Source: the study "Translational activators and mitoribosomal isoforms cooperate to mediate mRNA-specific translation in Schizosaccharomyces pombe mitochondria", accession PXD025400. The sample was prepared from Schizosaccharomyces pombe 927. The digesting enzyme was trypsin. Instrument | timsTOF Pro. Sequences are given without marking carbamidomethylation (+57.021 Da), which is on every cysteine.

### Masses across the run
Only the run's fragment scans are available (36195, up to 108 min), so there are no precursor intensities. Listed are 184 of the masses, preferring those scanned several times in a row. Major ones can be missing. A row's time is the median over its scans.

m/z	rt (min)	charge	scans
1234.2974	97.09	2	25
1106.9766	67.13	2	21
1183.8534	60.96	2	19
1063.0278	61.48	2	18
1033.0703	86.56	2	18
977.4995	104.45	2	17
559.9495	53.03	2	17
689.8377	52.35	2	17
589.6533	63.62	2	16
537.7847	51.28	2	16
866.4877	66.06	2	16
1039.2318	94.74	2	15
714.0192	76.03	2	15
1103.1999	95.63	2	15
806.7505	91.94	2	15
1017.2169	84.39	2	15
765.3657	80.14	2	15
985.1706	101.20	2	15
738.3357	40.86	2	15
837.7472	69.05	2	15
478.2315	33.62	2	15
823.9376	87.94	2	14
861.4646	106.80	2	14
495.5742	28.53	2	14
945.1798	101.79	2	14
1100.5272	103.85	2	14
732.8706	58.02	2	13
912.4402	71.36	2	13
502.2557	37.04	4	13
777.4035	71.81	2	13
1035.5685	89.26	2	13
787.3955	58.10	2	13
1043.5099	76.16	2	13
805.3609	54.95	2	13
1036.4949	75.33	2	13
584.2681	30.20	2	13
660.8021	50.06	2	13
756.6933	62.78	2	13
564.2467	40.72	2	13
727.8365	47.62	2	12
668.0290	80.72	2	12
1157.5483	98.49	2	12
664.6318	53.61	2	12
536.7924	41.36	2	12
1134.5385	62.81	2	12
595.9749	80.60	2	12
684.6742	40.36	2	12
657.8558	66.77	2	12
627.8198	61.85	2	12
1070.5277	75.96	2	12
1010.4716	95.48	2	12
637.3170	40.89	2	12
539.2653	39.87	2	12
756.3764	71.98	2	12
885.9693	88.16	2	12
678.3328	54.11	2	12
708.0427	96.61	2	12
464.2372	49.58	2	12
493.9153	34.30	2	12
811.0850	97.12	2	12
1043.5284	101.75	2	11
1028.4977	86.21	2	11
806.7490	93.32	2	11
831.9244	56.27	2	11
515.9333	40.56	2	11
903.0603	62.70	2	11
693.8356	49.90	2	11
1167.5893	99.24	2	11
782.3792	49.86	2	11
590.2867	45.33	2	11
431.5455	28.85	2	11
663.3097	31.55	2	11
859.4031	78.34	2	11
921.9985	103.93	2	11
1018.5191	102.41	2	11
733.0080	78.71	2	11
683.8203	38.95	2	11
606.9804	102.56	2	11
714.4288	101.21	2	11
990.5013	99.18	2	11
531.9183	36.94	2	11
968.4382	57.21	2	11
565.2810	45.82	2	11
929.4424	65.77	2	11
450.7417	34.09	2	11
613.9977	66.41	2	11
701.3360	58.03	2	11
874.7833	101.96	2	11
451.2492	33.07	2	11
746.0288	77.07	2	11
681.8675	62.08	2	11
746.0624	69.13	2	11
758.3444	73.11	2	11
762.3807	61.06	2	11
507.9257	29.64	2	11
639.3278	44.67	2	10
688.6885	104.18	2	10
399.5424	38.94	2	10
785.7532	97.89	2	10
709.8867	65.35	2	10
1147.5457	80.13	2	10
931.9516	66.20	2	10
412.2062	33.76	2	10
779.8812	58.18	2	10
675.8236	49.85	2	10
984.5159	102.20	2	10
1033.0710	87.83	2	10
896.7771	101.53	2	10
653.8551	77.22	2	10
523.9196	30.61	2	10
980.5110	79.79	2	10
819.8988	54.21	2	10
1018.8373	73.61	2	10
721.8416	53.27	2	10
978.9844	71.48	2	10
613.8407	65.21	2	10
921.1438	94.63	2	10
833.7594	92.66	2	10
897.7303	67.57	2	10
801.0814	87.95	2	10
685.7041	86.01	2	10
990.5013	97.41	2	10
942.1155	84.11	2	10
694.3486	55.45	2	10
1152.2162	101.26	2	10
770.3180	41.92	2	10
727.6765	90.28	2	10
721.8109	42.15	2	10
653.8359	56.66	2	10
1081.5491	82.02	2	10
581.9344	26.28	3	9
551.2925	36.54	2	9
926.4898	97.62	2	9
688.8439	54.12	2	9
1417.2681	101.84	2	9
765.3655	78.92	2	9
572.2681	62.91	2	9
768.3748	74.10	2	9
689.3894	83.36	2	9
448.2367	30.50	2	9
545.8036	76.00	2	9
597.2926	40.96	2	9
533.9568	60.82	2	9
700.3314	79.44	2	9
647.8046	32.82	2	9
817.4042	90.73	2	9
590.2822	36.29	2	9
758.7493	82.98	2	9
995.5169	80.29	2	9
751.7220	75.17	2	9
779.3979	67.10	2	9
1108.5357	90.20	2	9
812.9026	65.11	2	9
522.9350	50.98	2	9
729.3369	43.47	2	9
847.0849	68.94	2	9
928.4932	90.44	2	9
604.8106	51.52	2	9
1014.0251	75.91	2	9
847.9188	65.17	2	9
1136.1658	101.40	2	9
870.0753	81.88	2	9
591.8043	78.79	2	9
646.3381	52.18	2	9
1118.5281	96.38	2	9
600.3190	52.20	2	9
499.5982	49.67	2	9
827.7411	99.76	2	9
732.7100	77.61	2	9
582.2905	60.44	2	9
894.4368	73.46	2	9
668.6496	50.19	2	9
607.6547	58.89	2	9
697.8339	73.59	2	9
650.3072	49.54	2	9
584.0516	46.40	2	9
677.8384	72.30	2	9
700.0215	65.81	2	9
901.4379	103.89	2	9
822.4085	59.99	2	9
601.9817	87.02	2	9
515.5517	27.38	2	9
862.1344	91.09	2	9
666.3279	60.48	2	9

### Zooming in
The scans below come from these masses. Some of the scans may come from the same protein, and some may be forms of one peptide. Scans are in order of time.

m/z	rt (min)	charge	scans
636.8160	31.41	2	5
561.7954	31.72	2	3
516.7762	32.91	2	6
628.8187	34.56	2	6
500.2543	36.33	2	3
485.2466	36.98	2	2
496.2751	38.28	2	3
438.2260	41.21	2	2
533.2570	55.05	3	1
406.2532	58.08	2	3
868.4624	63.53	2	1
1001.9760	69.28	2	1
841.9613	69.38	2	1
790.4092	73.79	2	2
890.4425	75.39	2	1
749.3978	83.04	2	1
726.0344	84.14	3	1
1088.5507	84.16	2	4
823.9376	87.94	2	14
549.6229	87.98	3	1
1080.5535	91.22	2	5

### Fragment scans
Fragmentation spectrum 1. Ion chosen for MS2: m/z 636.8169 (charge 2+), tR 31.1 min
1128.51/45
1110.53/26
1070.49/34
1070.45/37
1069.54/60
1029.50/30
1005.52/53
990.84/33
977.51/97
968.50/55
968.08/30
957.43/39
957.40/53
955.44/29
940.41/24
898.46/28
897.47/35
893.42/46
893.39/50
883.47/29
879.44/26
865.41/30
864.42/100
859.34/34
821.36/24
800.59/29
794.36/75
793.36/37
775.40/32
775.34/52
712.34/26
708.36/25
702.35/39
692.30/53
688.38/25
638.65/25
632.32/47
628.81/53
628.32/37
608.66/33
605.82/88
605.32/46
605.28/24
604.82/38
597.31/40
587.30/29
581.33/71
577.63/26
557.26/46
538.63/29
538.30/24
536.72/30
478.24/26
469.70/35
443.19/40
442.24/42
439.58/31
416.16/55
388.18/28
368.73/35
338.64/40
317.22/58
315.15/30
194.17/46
Matches:
1. M[Oxidation]RETASTYLGK (0.90)
Source protein: Iron-sulfur cluster biogenesis chaperone, mitochondrial (ssc1, P22774)
Fragment matches:
m/z 317.22: y3
m/z 388.18: b7-H2O++
m/z 416.16: b3-NH3
m/z 469.70: b8-H2O++
m/z 581.33: y5
m/z 604.82: prec-CH4SO++
m/z 605.28: b5
m/z 605.32: prec-CH4SO++ M+1
m/z 692.30: b6
m/z 775.34: b7-H2O
m/z 793.36: b7

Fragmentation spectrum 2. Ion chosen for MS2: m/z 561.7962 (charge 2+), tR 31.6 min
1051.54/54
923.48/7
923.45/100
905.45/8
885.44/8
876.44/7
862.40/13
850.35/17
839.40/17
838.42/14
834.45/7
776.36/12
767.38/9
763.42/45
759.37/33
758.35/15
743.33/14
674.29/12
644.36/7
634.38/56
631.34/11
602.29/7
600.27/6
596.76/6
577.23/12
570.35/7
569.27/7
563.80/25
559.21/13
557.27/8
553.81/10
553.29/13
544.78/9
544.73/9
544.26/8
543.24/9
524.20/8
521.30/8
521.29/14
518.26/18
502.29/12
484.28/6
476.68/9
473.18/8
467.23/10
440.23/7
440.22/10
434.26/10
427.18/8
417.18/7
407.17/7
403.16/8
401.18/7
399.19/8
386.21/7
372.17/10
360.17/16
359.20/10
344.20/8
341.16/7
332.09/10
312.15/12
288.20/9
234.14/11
Matches:
1. AKCELSSLSK (0.99)
Source protein: Iron-sulfur cluster biogenesis chaperone, mitochondrial (ssc1, P22774)
Fragment matches:
m/z 234.14: y2
m/z 360.17: b3
m/z 434.26: y4
m/z 521.29: y5
m/z 553.29: prec-NH3++
m/z 602.29: b5
m/z 634.38: y6
m/z 758.35: b7-H2O
m/z 763.42: y7
m/z 776.36: b7
m/z 905.45: y8-H2O
m/z 923.45: y8
m/z 1051.54: y9

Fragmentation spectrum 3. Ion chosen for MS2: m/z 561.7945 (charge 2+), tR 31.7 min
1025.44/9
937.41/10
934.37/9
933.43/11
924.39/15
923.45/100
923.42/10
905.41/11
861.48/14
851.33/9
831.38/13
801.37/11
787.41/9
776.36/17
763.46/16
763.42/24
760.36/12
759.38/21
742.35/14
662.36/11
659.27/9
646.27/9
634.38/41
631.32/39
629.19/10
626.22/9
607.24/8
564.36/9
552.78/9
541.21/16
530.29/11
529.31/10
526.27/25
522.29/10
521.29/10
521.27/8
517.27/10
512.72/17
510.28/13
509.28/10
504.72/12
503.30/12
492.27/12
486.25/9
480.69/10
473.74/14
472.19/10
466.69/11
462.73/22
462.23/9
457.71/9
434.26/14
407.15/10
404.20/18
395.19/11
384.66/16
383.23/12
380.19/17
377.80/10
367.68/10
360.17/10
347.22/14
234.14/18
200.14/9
The same precursor as scan 2 and at about the same time. Recurring here: that scan's b3, b7, y2, y4, y5, y6, y7 and y8.
Matches:
1. AKCELSSLSK (0.99)
Source protein: Iron-sulfur cluster biogenesis chaperone, mitochondrial (ssc1, P22774)
Fragment matches:
m/z 234.14: y2
m/z 347.22: y3
m/z 360.17: b3
m/z 434.26: y4
m/z 462.23: y8++
m/z 472.19: b4-NH3
m/z 517.27: y9-H2O++
m/z 521.29: y5
m/z 526.27: y9++
m/z 552.78: prec-H2O++
m/z 634.38: y6
m/z 763.42: y7
m/z 776.36: b7
m/z 923.45: y8

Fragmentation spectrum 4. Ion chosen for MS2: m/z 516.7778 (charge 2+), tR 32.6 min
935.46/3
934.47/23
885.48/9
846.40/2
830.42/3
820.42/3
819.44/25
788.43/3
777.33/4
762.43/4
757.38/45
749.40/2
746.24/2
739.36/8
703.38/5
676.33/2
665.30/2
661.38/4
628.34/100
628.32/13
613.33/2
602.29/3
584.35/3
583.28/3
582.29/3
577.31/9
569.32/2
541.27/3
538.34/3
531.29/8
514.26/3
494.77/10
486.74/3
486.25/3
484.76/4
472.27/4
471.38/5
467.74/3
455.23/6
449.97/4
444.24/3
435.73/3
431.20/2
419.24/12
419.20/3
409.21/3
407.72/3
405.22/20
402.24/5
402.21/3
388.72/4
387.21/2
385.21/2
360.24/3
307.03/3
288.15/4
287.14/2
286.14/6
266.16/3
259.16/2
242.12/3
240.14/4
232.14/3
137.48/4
Matches:
1. FKEPEVQR (0.99)
Source protein: Iron-sulfur cluster biogenesis chaperone, mitochondrial (ssc1, P22774)
Fragment matches:
m/z 402.24: y3
m/z 405.22: b3
m/z 514.26: y4-NH3
m/z 531.29: y4
m/z 628.34: y5
m/z 739.36: y6-H2O
m/z 757.38: y6
m/z 885.48: y7

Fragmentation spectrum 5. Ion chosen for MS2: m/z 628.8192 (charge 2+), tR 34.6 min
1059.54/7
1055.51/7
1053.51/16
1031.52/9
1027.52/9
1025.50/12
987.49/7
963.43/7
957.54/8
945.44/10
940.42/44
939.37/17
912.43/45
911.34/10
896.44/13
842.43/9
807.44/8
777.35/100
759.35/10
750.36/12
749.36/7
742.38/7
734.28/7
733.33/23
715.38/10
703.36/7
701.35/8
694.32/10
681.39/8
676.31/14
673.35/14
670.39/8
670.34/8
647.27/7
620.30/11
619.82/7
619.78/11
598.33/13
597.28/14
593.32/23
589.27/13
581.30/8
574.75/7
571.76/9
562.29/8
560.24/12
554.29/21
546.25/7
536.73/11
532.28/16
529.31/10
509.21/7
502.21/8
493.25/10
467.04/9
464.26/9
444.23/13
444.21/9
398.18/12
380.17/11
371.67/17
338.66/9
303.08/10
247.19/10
Matches:
1. MRETASTYLGK (0.99)
Source protein: Iron-sulfur cluster biogenesis chaperone, mitochondrial (ssc1, P22774)
Fragment matches:
m/z 338.66: b6++
m/z 380.17: b7-H2O++
m/z 554.29: y10-H2O++
m/z 589.27: b5
m/z 619.82: prec-H2O++
m/z 620.30: prec-NH3++
m/z 676.31: b6
m/z 759.35: b7-H2O
m/z 777.35: b7
m/z 912.43: a8
m/z 940.42: b8
m/z 1053.51: b9

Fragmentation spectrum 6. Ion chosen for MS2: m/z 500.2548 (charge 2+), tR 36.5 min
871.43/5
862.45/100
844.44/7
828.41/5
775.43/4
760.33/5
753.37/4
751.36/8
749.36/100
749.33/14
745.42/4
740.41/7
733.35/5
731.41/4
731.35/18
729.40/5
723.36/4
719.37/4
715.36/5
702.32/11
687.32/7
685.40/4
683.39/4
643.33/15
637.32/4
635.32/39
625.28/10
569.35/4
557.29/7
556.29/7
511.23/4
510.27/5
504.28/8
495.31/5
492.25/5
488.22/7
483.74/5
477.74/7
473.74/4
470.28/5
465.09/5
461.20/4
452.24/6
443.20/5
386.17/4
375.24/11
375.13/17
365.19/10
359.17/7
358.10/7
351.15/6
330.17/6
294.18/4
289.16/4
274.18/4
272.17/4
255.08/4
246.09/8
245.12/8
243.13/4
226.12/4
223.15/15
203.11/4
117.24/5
Matches:
1. HINMEISR (0.99)
Source protein: Iron-sulfur cluster biogenesis chaperone, mitochondrial (ssc1, P22774)
Fragment matches:
m/z 223.15: a2
m/z 243.13: int(EI)
m/z 245.12: y2-NH3
m/z 246.09: int(NM)
m/z 330.17: int(EIS)
m/z 365.19: b3
m/z 375.13: int(NME)
m/z 375.24: y3
m/z 461.20: int(MEIS)
m/z 488.22: int(INME)
m/z 504.28: y4
m/z 625.28: b5
m/z 635.32: y5
m/z 731.35: y6-H2O
m/z 749.36: y6
m/z 844.44: y7-H2O
m/z 862.45: y7

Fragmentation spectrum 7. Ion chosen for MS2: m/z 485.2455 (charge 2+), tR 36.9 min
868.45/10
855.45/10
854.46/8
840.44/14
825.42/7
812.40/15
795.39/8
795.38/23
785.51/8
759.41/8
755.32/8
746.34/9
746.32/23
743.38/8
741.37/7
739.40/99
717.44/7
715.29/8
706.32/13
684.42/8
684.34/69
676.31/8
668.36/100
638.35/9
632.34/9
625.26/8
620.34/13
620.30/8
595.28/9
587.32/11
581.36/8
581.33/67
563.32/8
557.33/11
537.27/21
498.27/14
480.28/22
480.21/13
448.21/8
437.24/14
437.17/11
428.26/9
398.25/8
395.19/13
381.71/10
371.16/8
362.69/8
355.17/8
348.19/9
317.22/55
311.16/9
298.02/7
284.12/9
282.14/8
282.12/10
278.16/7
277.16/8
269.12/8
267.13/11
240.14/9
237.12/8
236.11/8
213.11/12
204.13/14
Matches:
1. ETASTYLGK (0.99)
Source protein: Iron-sulfur cluster biogenesis chaperone, mitochondrial (ssc1, P22774)
Fragment matches:
m/z 204.13: y2
m/z 284.12: b3-H2O
m/z 317.22: y3
m/z 371.16: b4-H2O
m/z 480.28: y4
m/z 563.32: y5-H2O
m/z 581.33: y5
m/z 668.36: y6
m/z 739.40: y7
m/z 840.44: y8

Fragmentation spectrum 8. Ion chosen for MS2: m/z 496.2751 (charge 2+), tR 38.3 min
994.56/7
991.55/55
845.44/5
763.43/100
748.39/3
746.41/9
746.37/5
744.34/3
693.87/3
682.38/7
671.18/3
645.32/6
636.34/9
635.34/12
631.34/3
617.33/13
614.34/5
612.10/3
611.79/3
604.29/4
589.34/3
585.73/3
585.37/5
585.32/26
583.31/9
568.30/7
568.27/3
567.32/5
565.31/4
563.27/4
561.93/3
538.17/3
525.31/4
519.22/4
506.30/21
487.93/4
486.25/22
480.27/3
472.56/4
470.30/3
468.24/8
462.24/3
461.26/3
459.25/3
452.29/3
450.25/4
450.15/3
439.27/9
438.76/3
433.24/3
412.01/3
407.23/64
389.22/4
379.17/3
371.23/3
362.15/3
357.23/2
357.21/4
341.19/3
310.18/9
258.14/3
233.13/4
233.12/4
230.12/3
Matches:
1. DIKEVPYK (0.99)
Source protein: Iron-sulfur cluster biogenesis chaperone, mitochondrial (ssc1, P22774)
Fragment matches:
m/z 258.14: int(KE)
m/z 310.18: y2
m/z 357.21: b3
m/z 371.23: int(IKE)
m/z 407.23: y3
m/z 438.76: y7++
m/z 468.24: b4-H2O
m/z 486.25: b4
m/z 506.30: y4
m/z 585.32: b5
m/z 617.33: y5-H2O
m/z 635.34: y5
m/z 682.38: b6
m/z 746.41: y6-NH3
m/z 763.43: y6
m/z 845.44: b7
m/z 991.55: prec

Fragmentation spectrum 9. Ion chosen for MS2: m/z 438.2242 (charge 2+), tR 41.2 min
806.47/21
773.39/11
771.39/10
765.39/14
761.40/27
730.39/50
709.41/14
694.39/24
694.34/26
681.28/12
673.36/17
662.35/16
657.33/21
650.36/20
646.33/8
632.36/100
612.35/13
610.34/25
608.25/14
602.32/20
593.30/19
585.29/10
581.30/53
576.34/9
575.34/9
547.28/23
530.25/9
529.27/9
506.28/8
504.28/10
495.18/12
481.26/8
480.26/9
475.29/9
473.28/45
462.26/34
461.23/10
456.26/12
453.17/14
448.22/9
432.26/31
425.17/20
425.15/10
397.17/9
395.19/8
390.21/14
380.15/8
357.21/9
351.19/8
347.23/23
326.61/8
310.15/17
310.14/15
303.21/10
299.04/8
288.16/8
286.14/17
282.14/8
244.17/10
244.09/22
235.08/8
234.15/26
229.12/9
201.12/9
Matches:
1. NEGLDLSK (0.99)
Source protein: Iron-sulfur cluster biogenesis chaperone, mitochondrial (ssc1, P22774)
Fragment matches:
m/z 234.15: y2
m/z 244.09: b2
m/z 286.14: int(GLD)
m/z 347.23: y3
m/z 397.17: b4-NH3
m/z 462.26: y4
m/z 575.34: y5
m/z 632.36: y6
m/z 761.40: y7

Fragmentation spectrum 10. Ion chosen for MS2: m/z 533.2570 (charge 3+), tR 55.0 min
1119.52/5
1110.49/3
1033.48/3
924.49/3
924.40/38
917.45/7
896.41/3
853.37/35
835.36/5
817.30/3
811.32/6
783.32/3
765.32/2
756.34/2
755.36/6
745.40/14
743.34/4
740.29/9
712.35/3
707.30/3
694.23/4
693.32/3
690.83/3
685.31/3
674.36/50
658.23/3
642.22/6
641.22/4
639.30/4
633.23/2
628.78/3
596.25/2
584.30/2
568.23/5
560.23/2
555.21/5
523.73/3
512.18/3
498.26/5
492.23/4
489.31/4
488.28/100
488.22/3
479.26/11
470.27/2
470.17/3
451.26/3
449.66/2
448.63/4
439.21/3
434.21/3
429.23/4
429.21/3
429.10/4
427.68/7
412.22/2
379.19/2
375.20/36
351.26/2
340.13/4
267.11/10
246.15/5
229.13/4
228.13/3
Matches:
1. IVEHSN[Deamidated]GDAWLEAR (0.95)
Source protein: Iron-sulfur cluster biogenesis chaperone, mitochondrial (ssc1, P22774)
Fragment matches:
m/z 229.13: y2-NH3
m/z 246.15: y2
m/z 267.11: int(EH)
m/z 340.13: int(HSN[Deamidated])
m/z 375.20: y3
m/z 429.21: int(WLE)
m/z 470.27: y4-H2O
m/z 479.26: b4
m/z 488.28: y4
m/z 628.78: y11++
m/z 674.36: y5
m/z 693.32: y12++
m/z 745.40: y6
m/z 835.36: b8-H2O
m/z 853.37: b8
m/z 896.41: a9
m/z 917.45: y8
m/z 924.40: b9
m/z 1110.49: b10
m/z 1119.52: y10

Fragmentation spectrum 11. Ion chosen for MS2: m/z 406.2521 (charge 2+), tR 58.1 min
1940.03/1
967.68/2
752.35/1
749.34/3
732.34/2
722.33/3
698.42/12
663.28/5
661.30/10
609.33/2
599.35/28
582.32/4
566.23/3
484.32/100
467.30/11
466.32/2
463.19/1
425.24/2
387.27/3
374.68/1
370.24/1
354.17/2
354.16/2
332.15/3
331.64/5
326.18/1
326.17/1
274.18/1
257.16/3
Matches:
1. LVDPLVR (0.99)
Source protein: Iron-sulfur cluster biogenesis chaperone, mitochondrial (ssc1, P22774)
Fragment matches:
m/z 257.16: y2-NH3
m/z 274.18: y2
m/z 326.17: int(DPL)
m/z 370.24: y3-NH3
m/z 387.27: y3
m/z 425.24: b4
m/z 467.30: y4-NH3
m/z 484.32: y4
m/z 582.32: y5-NH3
m/z 599.35: y5
m/z 698.42: y6

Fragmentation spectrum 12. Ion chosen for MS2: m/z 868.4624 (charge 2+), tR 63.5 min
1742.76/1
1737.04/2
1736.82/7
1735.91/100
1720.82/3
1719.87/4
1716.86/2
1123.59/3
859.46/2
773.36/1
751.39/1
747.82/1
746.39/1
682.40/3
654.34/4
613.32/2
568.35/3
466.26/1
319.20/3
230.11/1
Matches:
1. RQAVINPENTFFATK (0.90)
Source protein: Iron-sulfur cluster biogenesis chaperone, mitochondrial (ssc1, P22774)
Fragment matches:
m/z 319.20: y3
m/z 466.26: y4
m/z 568.35: b5
m/z 682.40: b6
m/z 859.46: prec-H2O++
m/z 1123.59: b10
m/z 1735.91: prec

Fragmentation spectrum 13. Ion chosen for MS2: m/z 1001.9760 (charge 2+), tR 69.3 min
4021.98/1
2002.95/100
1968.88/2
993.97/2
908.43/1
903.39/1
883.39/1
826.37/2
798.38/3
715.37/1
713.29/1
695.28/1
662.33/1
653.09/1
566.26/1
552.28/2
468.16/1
Matches:
1. STNGDTHLGGEDFDVALVR (0.60)
Source protein: Iron-sulfur cluster biogenesis chaperone, mitochondrial (ssc1, P22774), if the peptide is right
Fragment matches:
m/z 552.28: y10-NH3++
m/z 695.28: b7-H2O
m/z 713.29: b7
m/z 798.38: a8
m/z 826.37: b8
m/z 883.39: b9
m/z 2002.95: prec

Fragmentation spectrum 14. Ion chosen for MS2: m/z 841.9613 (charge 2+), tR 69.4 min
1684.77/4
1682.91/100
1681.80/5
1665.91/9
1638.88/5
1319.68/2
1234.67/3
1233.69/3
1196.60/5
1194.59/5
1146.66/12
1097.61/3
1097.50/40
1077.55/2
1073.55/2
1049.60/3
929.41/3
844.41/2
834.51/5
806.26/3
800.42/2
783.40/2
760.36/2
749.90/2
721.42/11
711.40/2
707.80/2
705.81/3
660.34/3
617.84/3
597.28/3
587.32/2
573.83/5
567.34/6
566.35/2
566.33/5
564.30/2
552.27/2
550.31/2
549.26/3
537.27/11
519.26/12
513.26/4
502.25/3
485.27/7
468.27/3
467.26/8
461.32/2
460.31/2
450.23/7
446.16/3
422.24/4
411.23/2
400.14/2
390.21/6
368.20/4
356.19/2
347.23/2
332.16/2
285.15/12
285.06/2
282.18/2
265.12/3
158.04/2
Matches:
1. GKTYSPSQIGGFILSK (0.90)
Source protein: Iron-sulfur cluster biogenesis chaperone, mitochondrial (ssc1, P22774)
Fragment matches:
m/z 347.23: y3
m/z 356.19: int(QIGG)
m/z 422.24: a4
m/z 450.23: b4
m/z 460.31: y4
m/z 519.26: b5-H2O
m/z 537.27: b5
m/z 573.83: y11++
m/z 660.34: b13-NH3++
m/z 721.42: y7
m/z 834.51: y8
m/z 1049.60: y10
m/z 1146.66: y11
m/z 1233.69: y12
m/z 1319.68: b13-NH3
m/z 1682.91: prec

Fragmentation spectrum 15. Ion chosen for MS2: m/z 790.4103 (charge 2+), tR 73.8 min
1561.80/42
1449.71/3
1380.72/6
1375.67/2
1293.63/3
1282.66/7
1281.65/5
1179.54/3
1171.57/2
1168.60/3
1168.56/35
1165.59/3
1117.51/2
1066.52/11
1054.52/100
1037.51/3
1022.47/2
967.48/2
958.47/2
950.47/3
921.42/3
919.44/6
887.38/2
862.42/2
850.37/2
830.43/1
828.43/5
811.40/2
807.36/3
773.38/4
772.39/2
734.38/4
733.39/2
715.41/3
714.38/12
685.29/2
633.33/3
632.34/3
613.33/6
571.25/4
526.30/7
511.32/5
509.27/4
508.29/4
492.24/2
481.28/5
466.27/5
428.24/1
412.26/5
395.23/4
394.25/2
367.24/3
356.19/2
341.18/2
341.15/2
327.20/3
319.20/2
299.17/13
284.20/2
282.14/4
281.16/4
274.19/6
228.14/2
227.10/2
Relative to scan 12, the neutral mass is about 156.10 Da lighter. Recurring here: that scan's y3 and y4. Shifted by that mass: scan 12's b5 to 412.26 (b4 here), b6 to 526.30 (b5 here), b10 to 967.48 (b9 here).
Matches:
1. QAVINPENTFFATK (0.99)
Source protein: Iron-sulfur cluster biogenesis chaperone, mitochondrial (ssc1, P22774)
Fragment matches:
m/z 228.14: int(IN)
m/z 281.16: b3-H2O
m/z 282.14: b3-NH3
m/z 299.17: b3
m/z 319.20: y3
m/z 394.25: b4-H2O
m/z 395.23: b4-NH3
m/z 412.26: b4
m/z 466.27: y4
m/z 508.29: b5-H2O
m/z 509.27: b5-NH3
m/z 526.30: b5
m/z 613.33: y5
m/z 714.38: y6
m/z 734.38: b7-H2O
m/z 811.40: y7-NH3
m/z 828.43: y7
m/z 950.47: b9-NH3
m/z 967.48: b9
m/z 1037.51: y9-NH3
m/z 1054.52: y9
m/z 1168.56: y10
m/z 1281.65: y11
m/z 1282.66: y11 M+1
m/z 1380.72: y12
Another precursor seems to contribute: AIVQVFEGTSGVDVR (2+, m/z 788.92): y2 274.19, b3 284.20, y6 632.34, y7 733.39, y9 919.44, y10 1066.52, y11 1165.59

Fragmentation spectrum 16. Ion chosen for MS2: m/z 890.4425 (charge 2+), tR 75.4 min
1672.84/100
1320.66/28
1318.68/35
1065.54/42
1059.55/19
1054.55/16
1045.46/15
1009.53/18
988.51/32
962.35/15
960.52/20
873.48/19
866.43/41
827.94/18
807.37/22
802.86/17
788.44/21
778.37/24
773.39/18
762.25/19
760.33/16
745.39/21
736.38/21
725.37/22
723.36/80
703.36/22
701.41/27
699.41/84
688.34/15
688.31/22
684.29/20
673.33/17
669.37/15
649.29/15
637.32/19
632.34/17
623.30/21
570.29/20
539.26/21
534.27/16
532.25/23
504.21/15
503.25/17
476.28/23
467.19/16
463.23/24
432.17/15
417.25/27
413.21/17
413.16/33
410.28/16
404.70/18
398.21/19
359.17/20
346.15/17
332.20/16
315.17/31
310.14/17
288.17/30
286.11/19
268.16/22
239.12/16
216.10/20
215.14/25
Matches:
1. SQVFSTAADGQTAVEIR (0.90)
Source protein: Iron-sulfur cluster biogenesis chaperone, mitochondrial (ssc1, P22774)
Fragment matches:
m/z 216.10: b2
m/z 315.17: b3
m/z 417.25: y3
m/z 532.25: b5-NH3
m/z 873.48: y8
m/z 988.51: y9
m/z 1059.55: y10
m/z 1318.68: y13

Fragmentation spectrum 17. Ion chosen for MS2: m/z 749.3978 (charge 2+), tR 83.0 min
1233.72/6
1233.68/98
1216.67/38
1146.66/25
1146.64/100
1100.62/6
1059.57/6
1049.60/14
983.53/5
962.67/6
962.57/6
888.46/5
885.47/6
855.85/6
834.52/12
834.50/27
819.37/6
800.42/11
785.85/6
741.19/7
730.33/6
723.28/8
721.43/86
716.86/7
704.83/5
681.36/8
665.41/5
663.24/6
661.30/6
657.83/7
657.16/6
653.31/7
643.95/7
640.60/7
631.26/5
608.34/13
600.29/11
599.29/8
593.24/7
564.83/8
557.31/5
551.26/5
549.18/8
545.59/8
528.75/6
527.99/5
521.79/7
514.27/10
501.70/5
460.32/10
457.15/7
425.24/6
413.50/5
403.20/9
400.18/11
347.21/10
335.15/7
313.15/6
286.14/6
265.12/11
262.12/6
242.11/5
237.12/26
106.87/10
Relative to scan 14, this peptide measures about 185.13 Da lighter. The peaks in common include scan 14's y4, y7, y8, y10, y11 and y12.
Matches:
1. TYSPSQIGGFILSK (0.99)
Source protein: Iron-sulfur cluster biogenesis chaperone, mitochondrial (ssc1, P22774)
Fragment matches:
m/z 237.12: a2
m/z 265.12: b2
m/z 313.15: int(PSQ)
m/z 400.18: int(SPSQ)
m/z 460.32: y4
m/z 564.83: y11-H2O++
m/z 608.34: y12-H2O++
m/z 721.43: y7
m/z 834.50: y8
m/z 962.57: y9
m/z 1049.60: y10
m/z 1146.66: y11
m/z 1216.67: y12-NH3
m/z 1233.68: y12

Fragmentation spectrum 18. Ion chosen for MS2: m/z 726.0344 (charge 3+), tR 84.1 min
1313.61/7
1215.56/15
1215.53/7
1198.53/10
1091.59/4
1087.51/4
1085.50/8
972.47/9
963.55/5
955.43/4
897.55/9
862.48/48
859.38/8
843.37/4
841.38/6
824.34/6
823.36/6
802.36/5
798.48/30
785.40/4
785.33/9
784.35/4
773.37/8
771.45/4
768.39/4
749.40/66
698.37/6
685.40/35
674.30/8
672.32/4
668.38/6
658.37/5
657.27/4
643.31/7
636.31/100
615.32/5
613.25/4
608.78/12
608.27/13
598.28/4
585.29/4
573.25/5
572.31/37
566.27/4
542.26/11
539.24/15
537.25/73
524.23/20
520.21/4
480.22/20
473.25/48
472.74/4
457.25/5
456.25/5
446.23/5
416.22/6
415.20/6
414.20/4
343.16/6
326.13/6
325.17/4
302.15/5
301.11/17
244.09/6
Matches:
1. DANLQTSEINEVILVGGM[Oxidation]TR (0.99)
Source protein: Iron-sulfur cluster biogenesis chaperone, mitochondrial (ssc1, P22774)
Fragment matches:
m/z 244.09: int(NE)
m/z 301.11: b3
m/z 343.16: int(NEV)
m/z 414.20: b4
m/z 416.22: y4-CH4SO
m/z 456.25: int(INEV)
m/z 473.25: y5-CH4SO
m/z 480.22: y4
m/z 520.21: y5-NH3
m/z 537.25: y5
m/z 542.26: b5
m/z 572.31: y6-CH4SO
m/z 636.31: y6
m/z 643.31: b6
m/z 685.40: y7-CH4SO
m/z 749.40: y7
m/z 798.48: y8-CH4SO
m/z 841.38: b8-H2O
m/z 859.38: b8
m/z 862.48: y8
m/z 897.55: y9-CH4SO
m/z 955.43: b9-NH3
m/z 972.47: b9
m/z 1198.53: b11-NH3
m/z 1215.56: b11

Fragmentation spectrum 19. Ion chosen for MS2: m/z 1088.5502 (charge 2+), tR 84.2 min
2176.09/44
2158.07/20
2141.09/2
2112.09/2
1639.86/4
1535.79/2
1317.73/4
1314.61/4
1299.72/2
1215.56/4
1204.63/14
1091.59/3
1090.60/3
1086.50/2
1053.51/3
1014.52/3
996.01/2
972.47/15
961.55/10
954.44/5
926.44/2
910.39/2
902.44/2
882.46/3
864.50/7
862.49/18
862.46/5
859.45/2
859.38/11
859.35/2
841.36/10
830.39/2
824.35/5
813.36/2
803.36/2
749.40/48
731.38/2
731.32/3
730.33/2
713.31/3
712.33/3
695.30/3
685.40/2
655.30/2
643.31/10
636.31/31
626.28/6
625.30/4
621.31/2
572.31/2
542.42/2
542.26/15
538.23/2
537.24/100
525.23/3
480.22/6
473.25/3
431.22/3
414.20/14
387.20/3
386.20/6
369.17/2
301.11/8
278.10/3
The same neutral mass as scan 18, in a different charge state and at about the same time. Shared peaks include that scan's b8, b9, b11, y4, y5, y6, y7 and y8.
Matches:
1. DANLQTSEINEVILVGGM[Oxidation]TR (0.99)
Source protein: Iron-sulfur cluster biogenesis chaperone, mitochondrial (ssc1, P22774)
Fragment matches:
m/z 301.11: b3
m/z 386.20: a4
m/z 414.20: b4
m/z 473.25: y5-CH4SO
m/z 480.22: y4
m/z 525.23: b5-NH3
m/z 537.24: y5
m/z 542.26: b5
m/z 572.31: y6-CH4SO
m/z 625.30: b6-H2O
m/z 626.28: b6-NH3
m/z 636.31: y6
m/z 643.31: b6
m/z 712.33: b7-H2O
m/z 713.31: b7-NH3
m/z 730.33: b7
m/z 731.38: y7-H2O
m/z 749.40: y7
m/z 841.36: b8-H2O
m/z 859.38: b8
m/z 862.49: y8
m/z 954.44: b9-H2O
m/z 961.55: y9
m/z 972.47: b9
m/z 1086.50: b10
m/z 1090.60: y10
m/z 1204.63: y11
m/z 1215.56: b11
m/z 1299.72: y12-H2O
m/z 1314.61: b12
m/z 1317.73: y12
m/z 1639.86: b15
m/z 2176.09: prec

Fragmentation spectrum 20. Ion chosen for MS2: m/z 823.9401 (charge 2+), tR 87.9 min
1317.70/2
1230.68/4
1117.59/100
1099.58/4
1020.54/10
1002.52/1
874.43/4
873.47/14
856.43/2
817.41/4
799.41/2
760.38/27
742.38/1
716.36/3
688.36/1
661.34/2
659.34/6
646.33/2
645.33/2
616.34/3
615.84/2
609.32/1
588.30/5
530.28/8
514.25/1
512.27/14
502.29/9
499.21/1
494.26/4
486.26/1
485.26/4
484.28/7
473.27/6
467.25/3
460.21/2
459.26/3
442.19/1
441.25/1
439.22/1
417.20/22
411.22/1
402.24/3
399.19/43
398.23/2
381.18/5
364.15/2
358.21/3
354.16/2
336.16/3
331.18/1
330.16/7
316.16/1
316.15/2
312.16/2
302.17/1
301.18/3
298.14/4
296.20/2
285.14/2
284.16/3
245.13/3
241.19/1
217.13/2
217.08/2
Matches:
1. TDISLPFITADATGPK (0.99)
Source protein: Iron-sulfur cluster biogenesis chaperone, mitochondrial (ssc1, P22774)
Fragment matches:
m/z 217.08: b2
m/z 284.16: y3-NH3
m/z 298.14: int(DIS-H2O)
m/z 301.18: y3
m/z 302.17: a3
m/z 312.16: b3-H2O
m/z 316.15: int(DIS)
m/z 330.16: b3
m/z 358.21: int(LPF)
m/z 399.19: b4-H2O
m/z 402.24: y4
m/z 417.20: b4
m/z 459.26: int(PFIT)
m/z 473.27: y5
m/z 502.29: a5
m/z 512.27: b5-H2O
m/z 530.28: b5
m/z 588.30: y6
m/z 609.32: b6-H2O
m/z 615.84: y12++
m/z 616.34: y12++ M+1
m/z 645.33: int(PFITAD)
m/z 659.34: y7
m/z 742.38: y8-H2O
m/z 760.38: y8
m/z 873.47: y9
m/z 1002.52: y10-H2O
m/z 1020.54: y10
m/z 1099.58: y11-H2O
m/z 1117.59: y11
m/z 1230.68: y12
m/z 1317.70: y13

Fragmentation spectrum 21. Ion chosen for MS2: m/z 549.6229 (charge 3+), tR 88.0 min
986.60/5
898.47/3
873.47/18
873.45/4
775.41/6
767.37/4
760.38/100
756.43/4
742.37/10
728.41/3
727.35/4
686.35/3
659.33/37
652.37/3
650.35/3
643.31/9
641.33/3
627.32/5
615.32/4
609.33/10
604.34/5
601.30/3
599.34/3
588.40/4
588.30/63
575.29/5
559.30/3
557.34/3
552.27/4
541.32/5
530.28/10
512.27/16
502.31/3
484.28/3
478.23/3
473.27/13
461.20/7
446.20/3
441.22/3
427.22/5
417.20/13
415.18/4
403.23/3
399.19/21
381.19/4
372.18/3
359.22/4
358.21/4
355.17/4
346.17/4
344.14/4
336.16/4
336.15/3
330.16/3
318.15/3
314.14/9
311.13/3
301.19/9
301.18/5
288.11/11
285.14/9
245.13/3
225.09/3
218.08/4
The same neutral mass as scan 20, in a different charge state and at about the same time. The peaks in common include that scan's b4, b5, y3, y5, y6, y7, y8 and y9.
Matches:
1. TDISLPFITADATGPK (0.99)
Source protein: Iron-sulfur cluster biogenesis chaperone, mitochondrial (ssc1, P22774)
Fragment matches:
m/z 301.19: y3
m/z 330.16: b3
m/z 372.18: y8-NH3++
m/z 399.19: b4-H2O
m/z 417.20: b4
m/z 473.27: y5
m/z 512.27: b5-H2O
m/z 530.28: b5
m/z 559.30: y11++
m/z 588.30: y6
m/z 609.33: b6-H2O
m/z 641.33: y7-H2O
m/z 650.35: y13-H2O++
m/z 659.33: y7
m/z 742.37: y8-H2O
m/z 760.38: y8
m/z 873.47: y9

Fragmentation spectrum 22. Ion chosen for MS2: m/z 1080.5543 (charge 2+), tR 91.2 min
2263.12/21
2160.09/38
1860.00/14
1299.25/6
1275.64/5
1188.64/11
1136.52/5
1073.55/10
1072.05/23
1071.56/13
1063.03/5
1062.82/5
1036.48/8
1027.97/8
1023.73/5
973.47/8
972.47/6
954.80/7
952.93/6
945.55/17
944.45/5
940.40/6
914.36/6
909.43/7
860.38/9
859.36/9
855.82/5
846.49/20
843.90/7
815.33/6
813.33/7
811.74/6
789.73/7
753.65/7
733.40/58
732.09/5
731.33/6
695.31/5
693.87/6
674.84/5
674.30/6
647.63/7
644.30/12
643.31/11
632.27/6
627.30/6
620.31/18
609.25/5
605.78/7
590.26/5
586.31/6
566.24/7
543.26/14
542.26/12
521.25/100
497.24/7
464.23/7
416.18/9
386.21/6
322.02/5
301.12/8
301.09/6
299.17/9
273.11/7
Compared with scan 18, this peptide measures about 15.99 Da lighter. The peaks in common include scan 18's b3, b5, b6 and b9. Moved by the same mass: that scan's y4 to 464.23, y5 to 521.25, y6 to 620.31, y7 to 733.40, y8 to 846.49.
Matches:
1. DANLQTSEINEVILVGGMTR (0.99)
Source protein: Iron-sulfur cluster biogenesis chaperone, mitochondrial (ssc1, P22774)
Fragment matches:
m/z 299.17: int(ANL)
m/z 301.12: b3
m/z 464.23: y4
m/z 521.25: y5
m/z 542.26: b5
m/z 586.31: y11-NH3++
m/z 620.31: y6
m/z 643.31: b6
m/z 733.40: y7
m/z 846.49: y8
m/z 945.55: y9
m/z 972.47: b9
m/z 1071.56: prec-H2O++
m/z 1072.05: prec-NH3++
m/z 1188.64: y11
m/z 1860.00: y17
m/z 2160.09: prec

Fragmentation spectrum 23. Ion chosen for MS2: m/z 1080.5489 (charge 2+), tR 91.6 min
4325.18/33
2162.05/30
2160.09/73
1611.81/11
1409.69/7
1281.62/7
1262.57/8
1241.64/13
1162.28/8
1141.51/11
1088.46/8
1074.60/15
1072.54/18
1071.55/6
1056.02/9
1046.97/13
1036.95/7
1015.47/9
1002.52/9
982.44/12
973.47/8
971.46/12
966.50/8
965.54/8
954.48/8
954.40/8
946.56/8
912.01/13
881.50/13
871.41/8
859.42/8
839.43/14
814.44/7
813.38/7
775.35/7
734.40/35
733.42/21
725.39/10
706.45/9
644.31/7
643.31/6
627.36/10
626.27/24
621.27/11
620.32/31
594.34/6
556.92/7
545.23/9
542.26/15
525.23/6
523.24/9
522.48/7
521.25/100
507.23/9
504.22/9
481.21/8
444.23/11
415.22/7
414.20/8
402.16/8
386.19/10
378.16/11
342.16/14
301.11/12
The same precursor as scan 22 and at about the same time. The peaks in common include scan 22's b3, b5, b6, y5 and y6.
Matches:
1. DANLQTSEINEVILVGGMTR (0.90)
Source protein: Iron-sulfur cluster biogenesis chaperone, mitochondrial (ssc1, P22774)
Fragment matches:
m/z 301.11: b3
m/z 414.20: b4
m/z 504.22: y5-NH3
m/z 521.25: y5
m/z 525.23: b5-NH3
m/z 542.26: b5
m/z 620.32: y6
m/z 626.27: b6-NH3
m/z 643.31: b6
m/z 1071.55: prec-H2O++
m/z 1074.60: y10
m/z 1409.69: b13-H2O
m/z 2160.09: prec

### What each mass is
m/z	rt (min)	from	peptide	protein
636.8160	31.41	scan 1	M[Oxidation]RETASTYLGK	ssc1
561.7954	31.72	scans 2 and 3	AKCELSSLSK	ssc1
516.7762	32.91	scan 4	FKEPEVQR	ssc1
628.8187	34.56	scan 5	MRETASTYLGK	ssc1
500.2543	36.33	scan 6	HINMEISR	ssc1
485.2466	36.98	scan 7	ETASTYLGK	ssc1
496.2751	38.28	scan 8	DIKEVPYK	ssc1
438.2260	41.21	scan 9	NEGLDLSK	ssc1
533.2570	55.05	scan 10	IVEHSN[Deamidated]GDAWLEAR	ssc1
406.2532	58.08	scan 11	LVDPLVR	ssc1
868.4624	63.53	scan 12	RQAVINPENTFFATK	ssc1
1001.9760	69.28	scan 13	STNGDTHLGGEDFDVALVR (uncertain)	ssc1, if the peptide is right
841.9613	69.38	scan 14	GKTYSPSQIGGFILSK	ssc1
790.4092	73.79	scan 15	QAVINPENTFFATK	ssc1
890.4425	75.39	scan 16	SQVFSTAADGQTAVEIR	ssc1
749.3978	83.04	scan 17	TYSPSQIGGFILSK	ssc1
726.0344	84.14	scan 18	DANLQTSEINEVILVGGM[Oxidation]TR	ssc1
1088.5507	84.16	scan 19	DANLQTSEINEVILVGGM[Oxidation]TR	ssc1
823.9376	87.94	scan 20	TDISLPFITADATGPK	ssc1
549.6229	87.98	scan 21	TDISLPFITADATGPK	ssc1
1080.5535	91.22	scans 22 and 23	DANLQTSEINEVILVGGMTR	ssc1

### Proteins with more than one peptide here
- Scans 1, 2, 3, 4, 5, 6, 7, 8, 9, 10, 11, 12, 14, 15, 16, 17, 18, 19, 20, 21, 22 and 23: 16 peptides of Iron-sulfur cluster biogenesis chaperone, mitochondrial (ssc1, P22774). These scans cover residues 104-118, 125-181, 290-297, 312-345, 351-357, 369-388 and 466-482 of its 674 residues. Scan 13 may belong here too.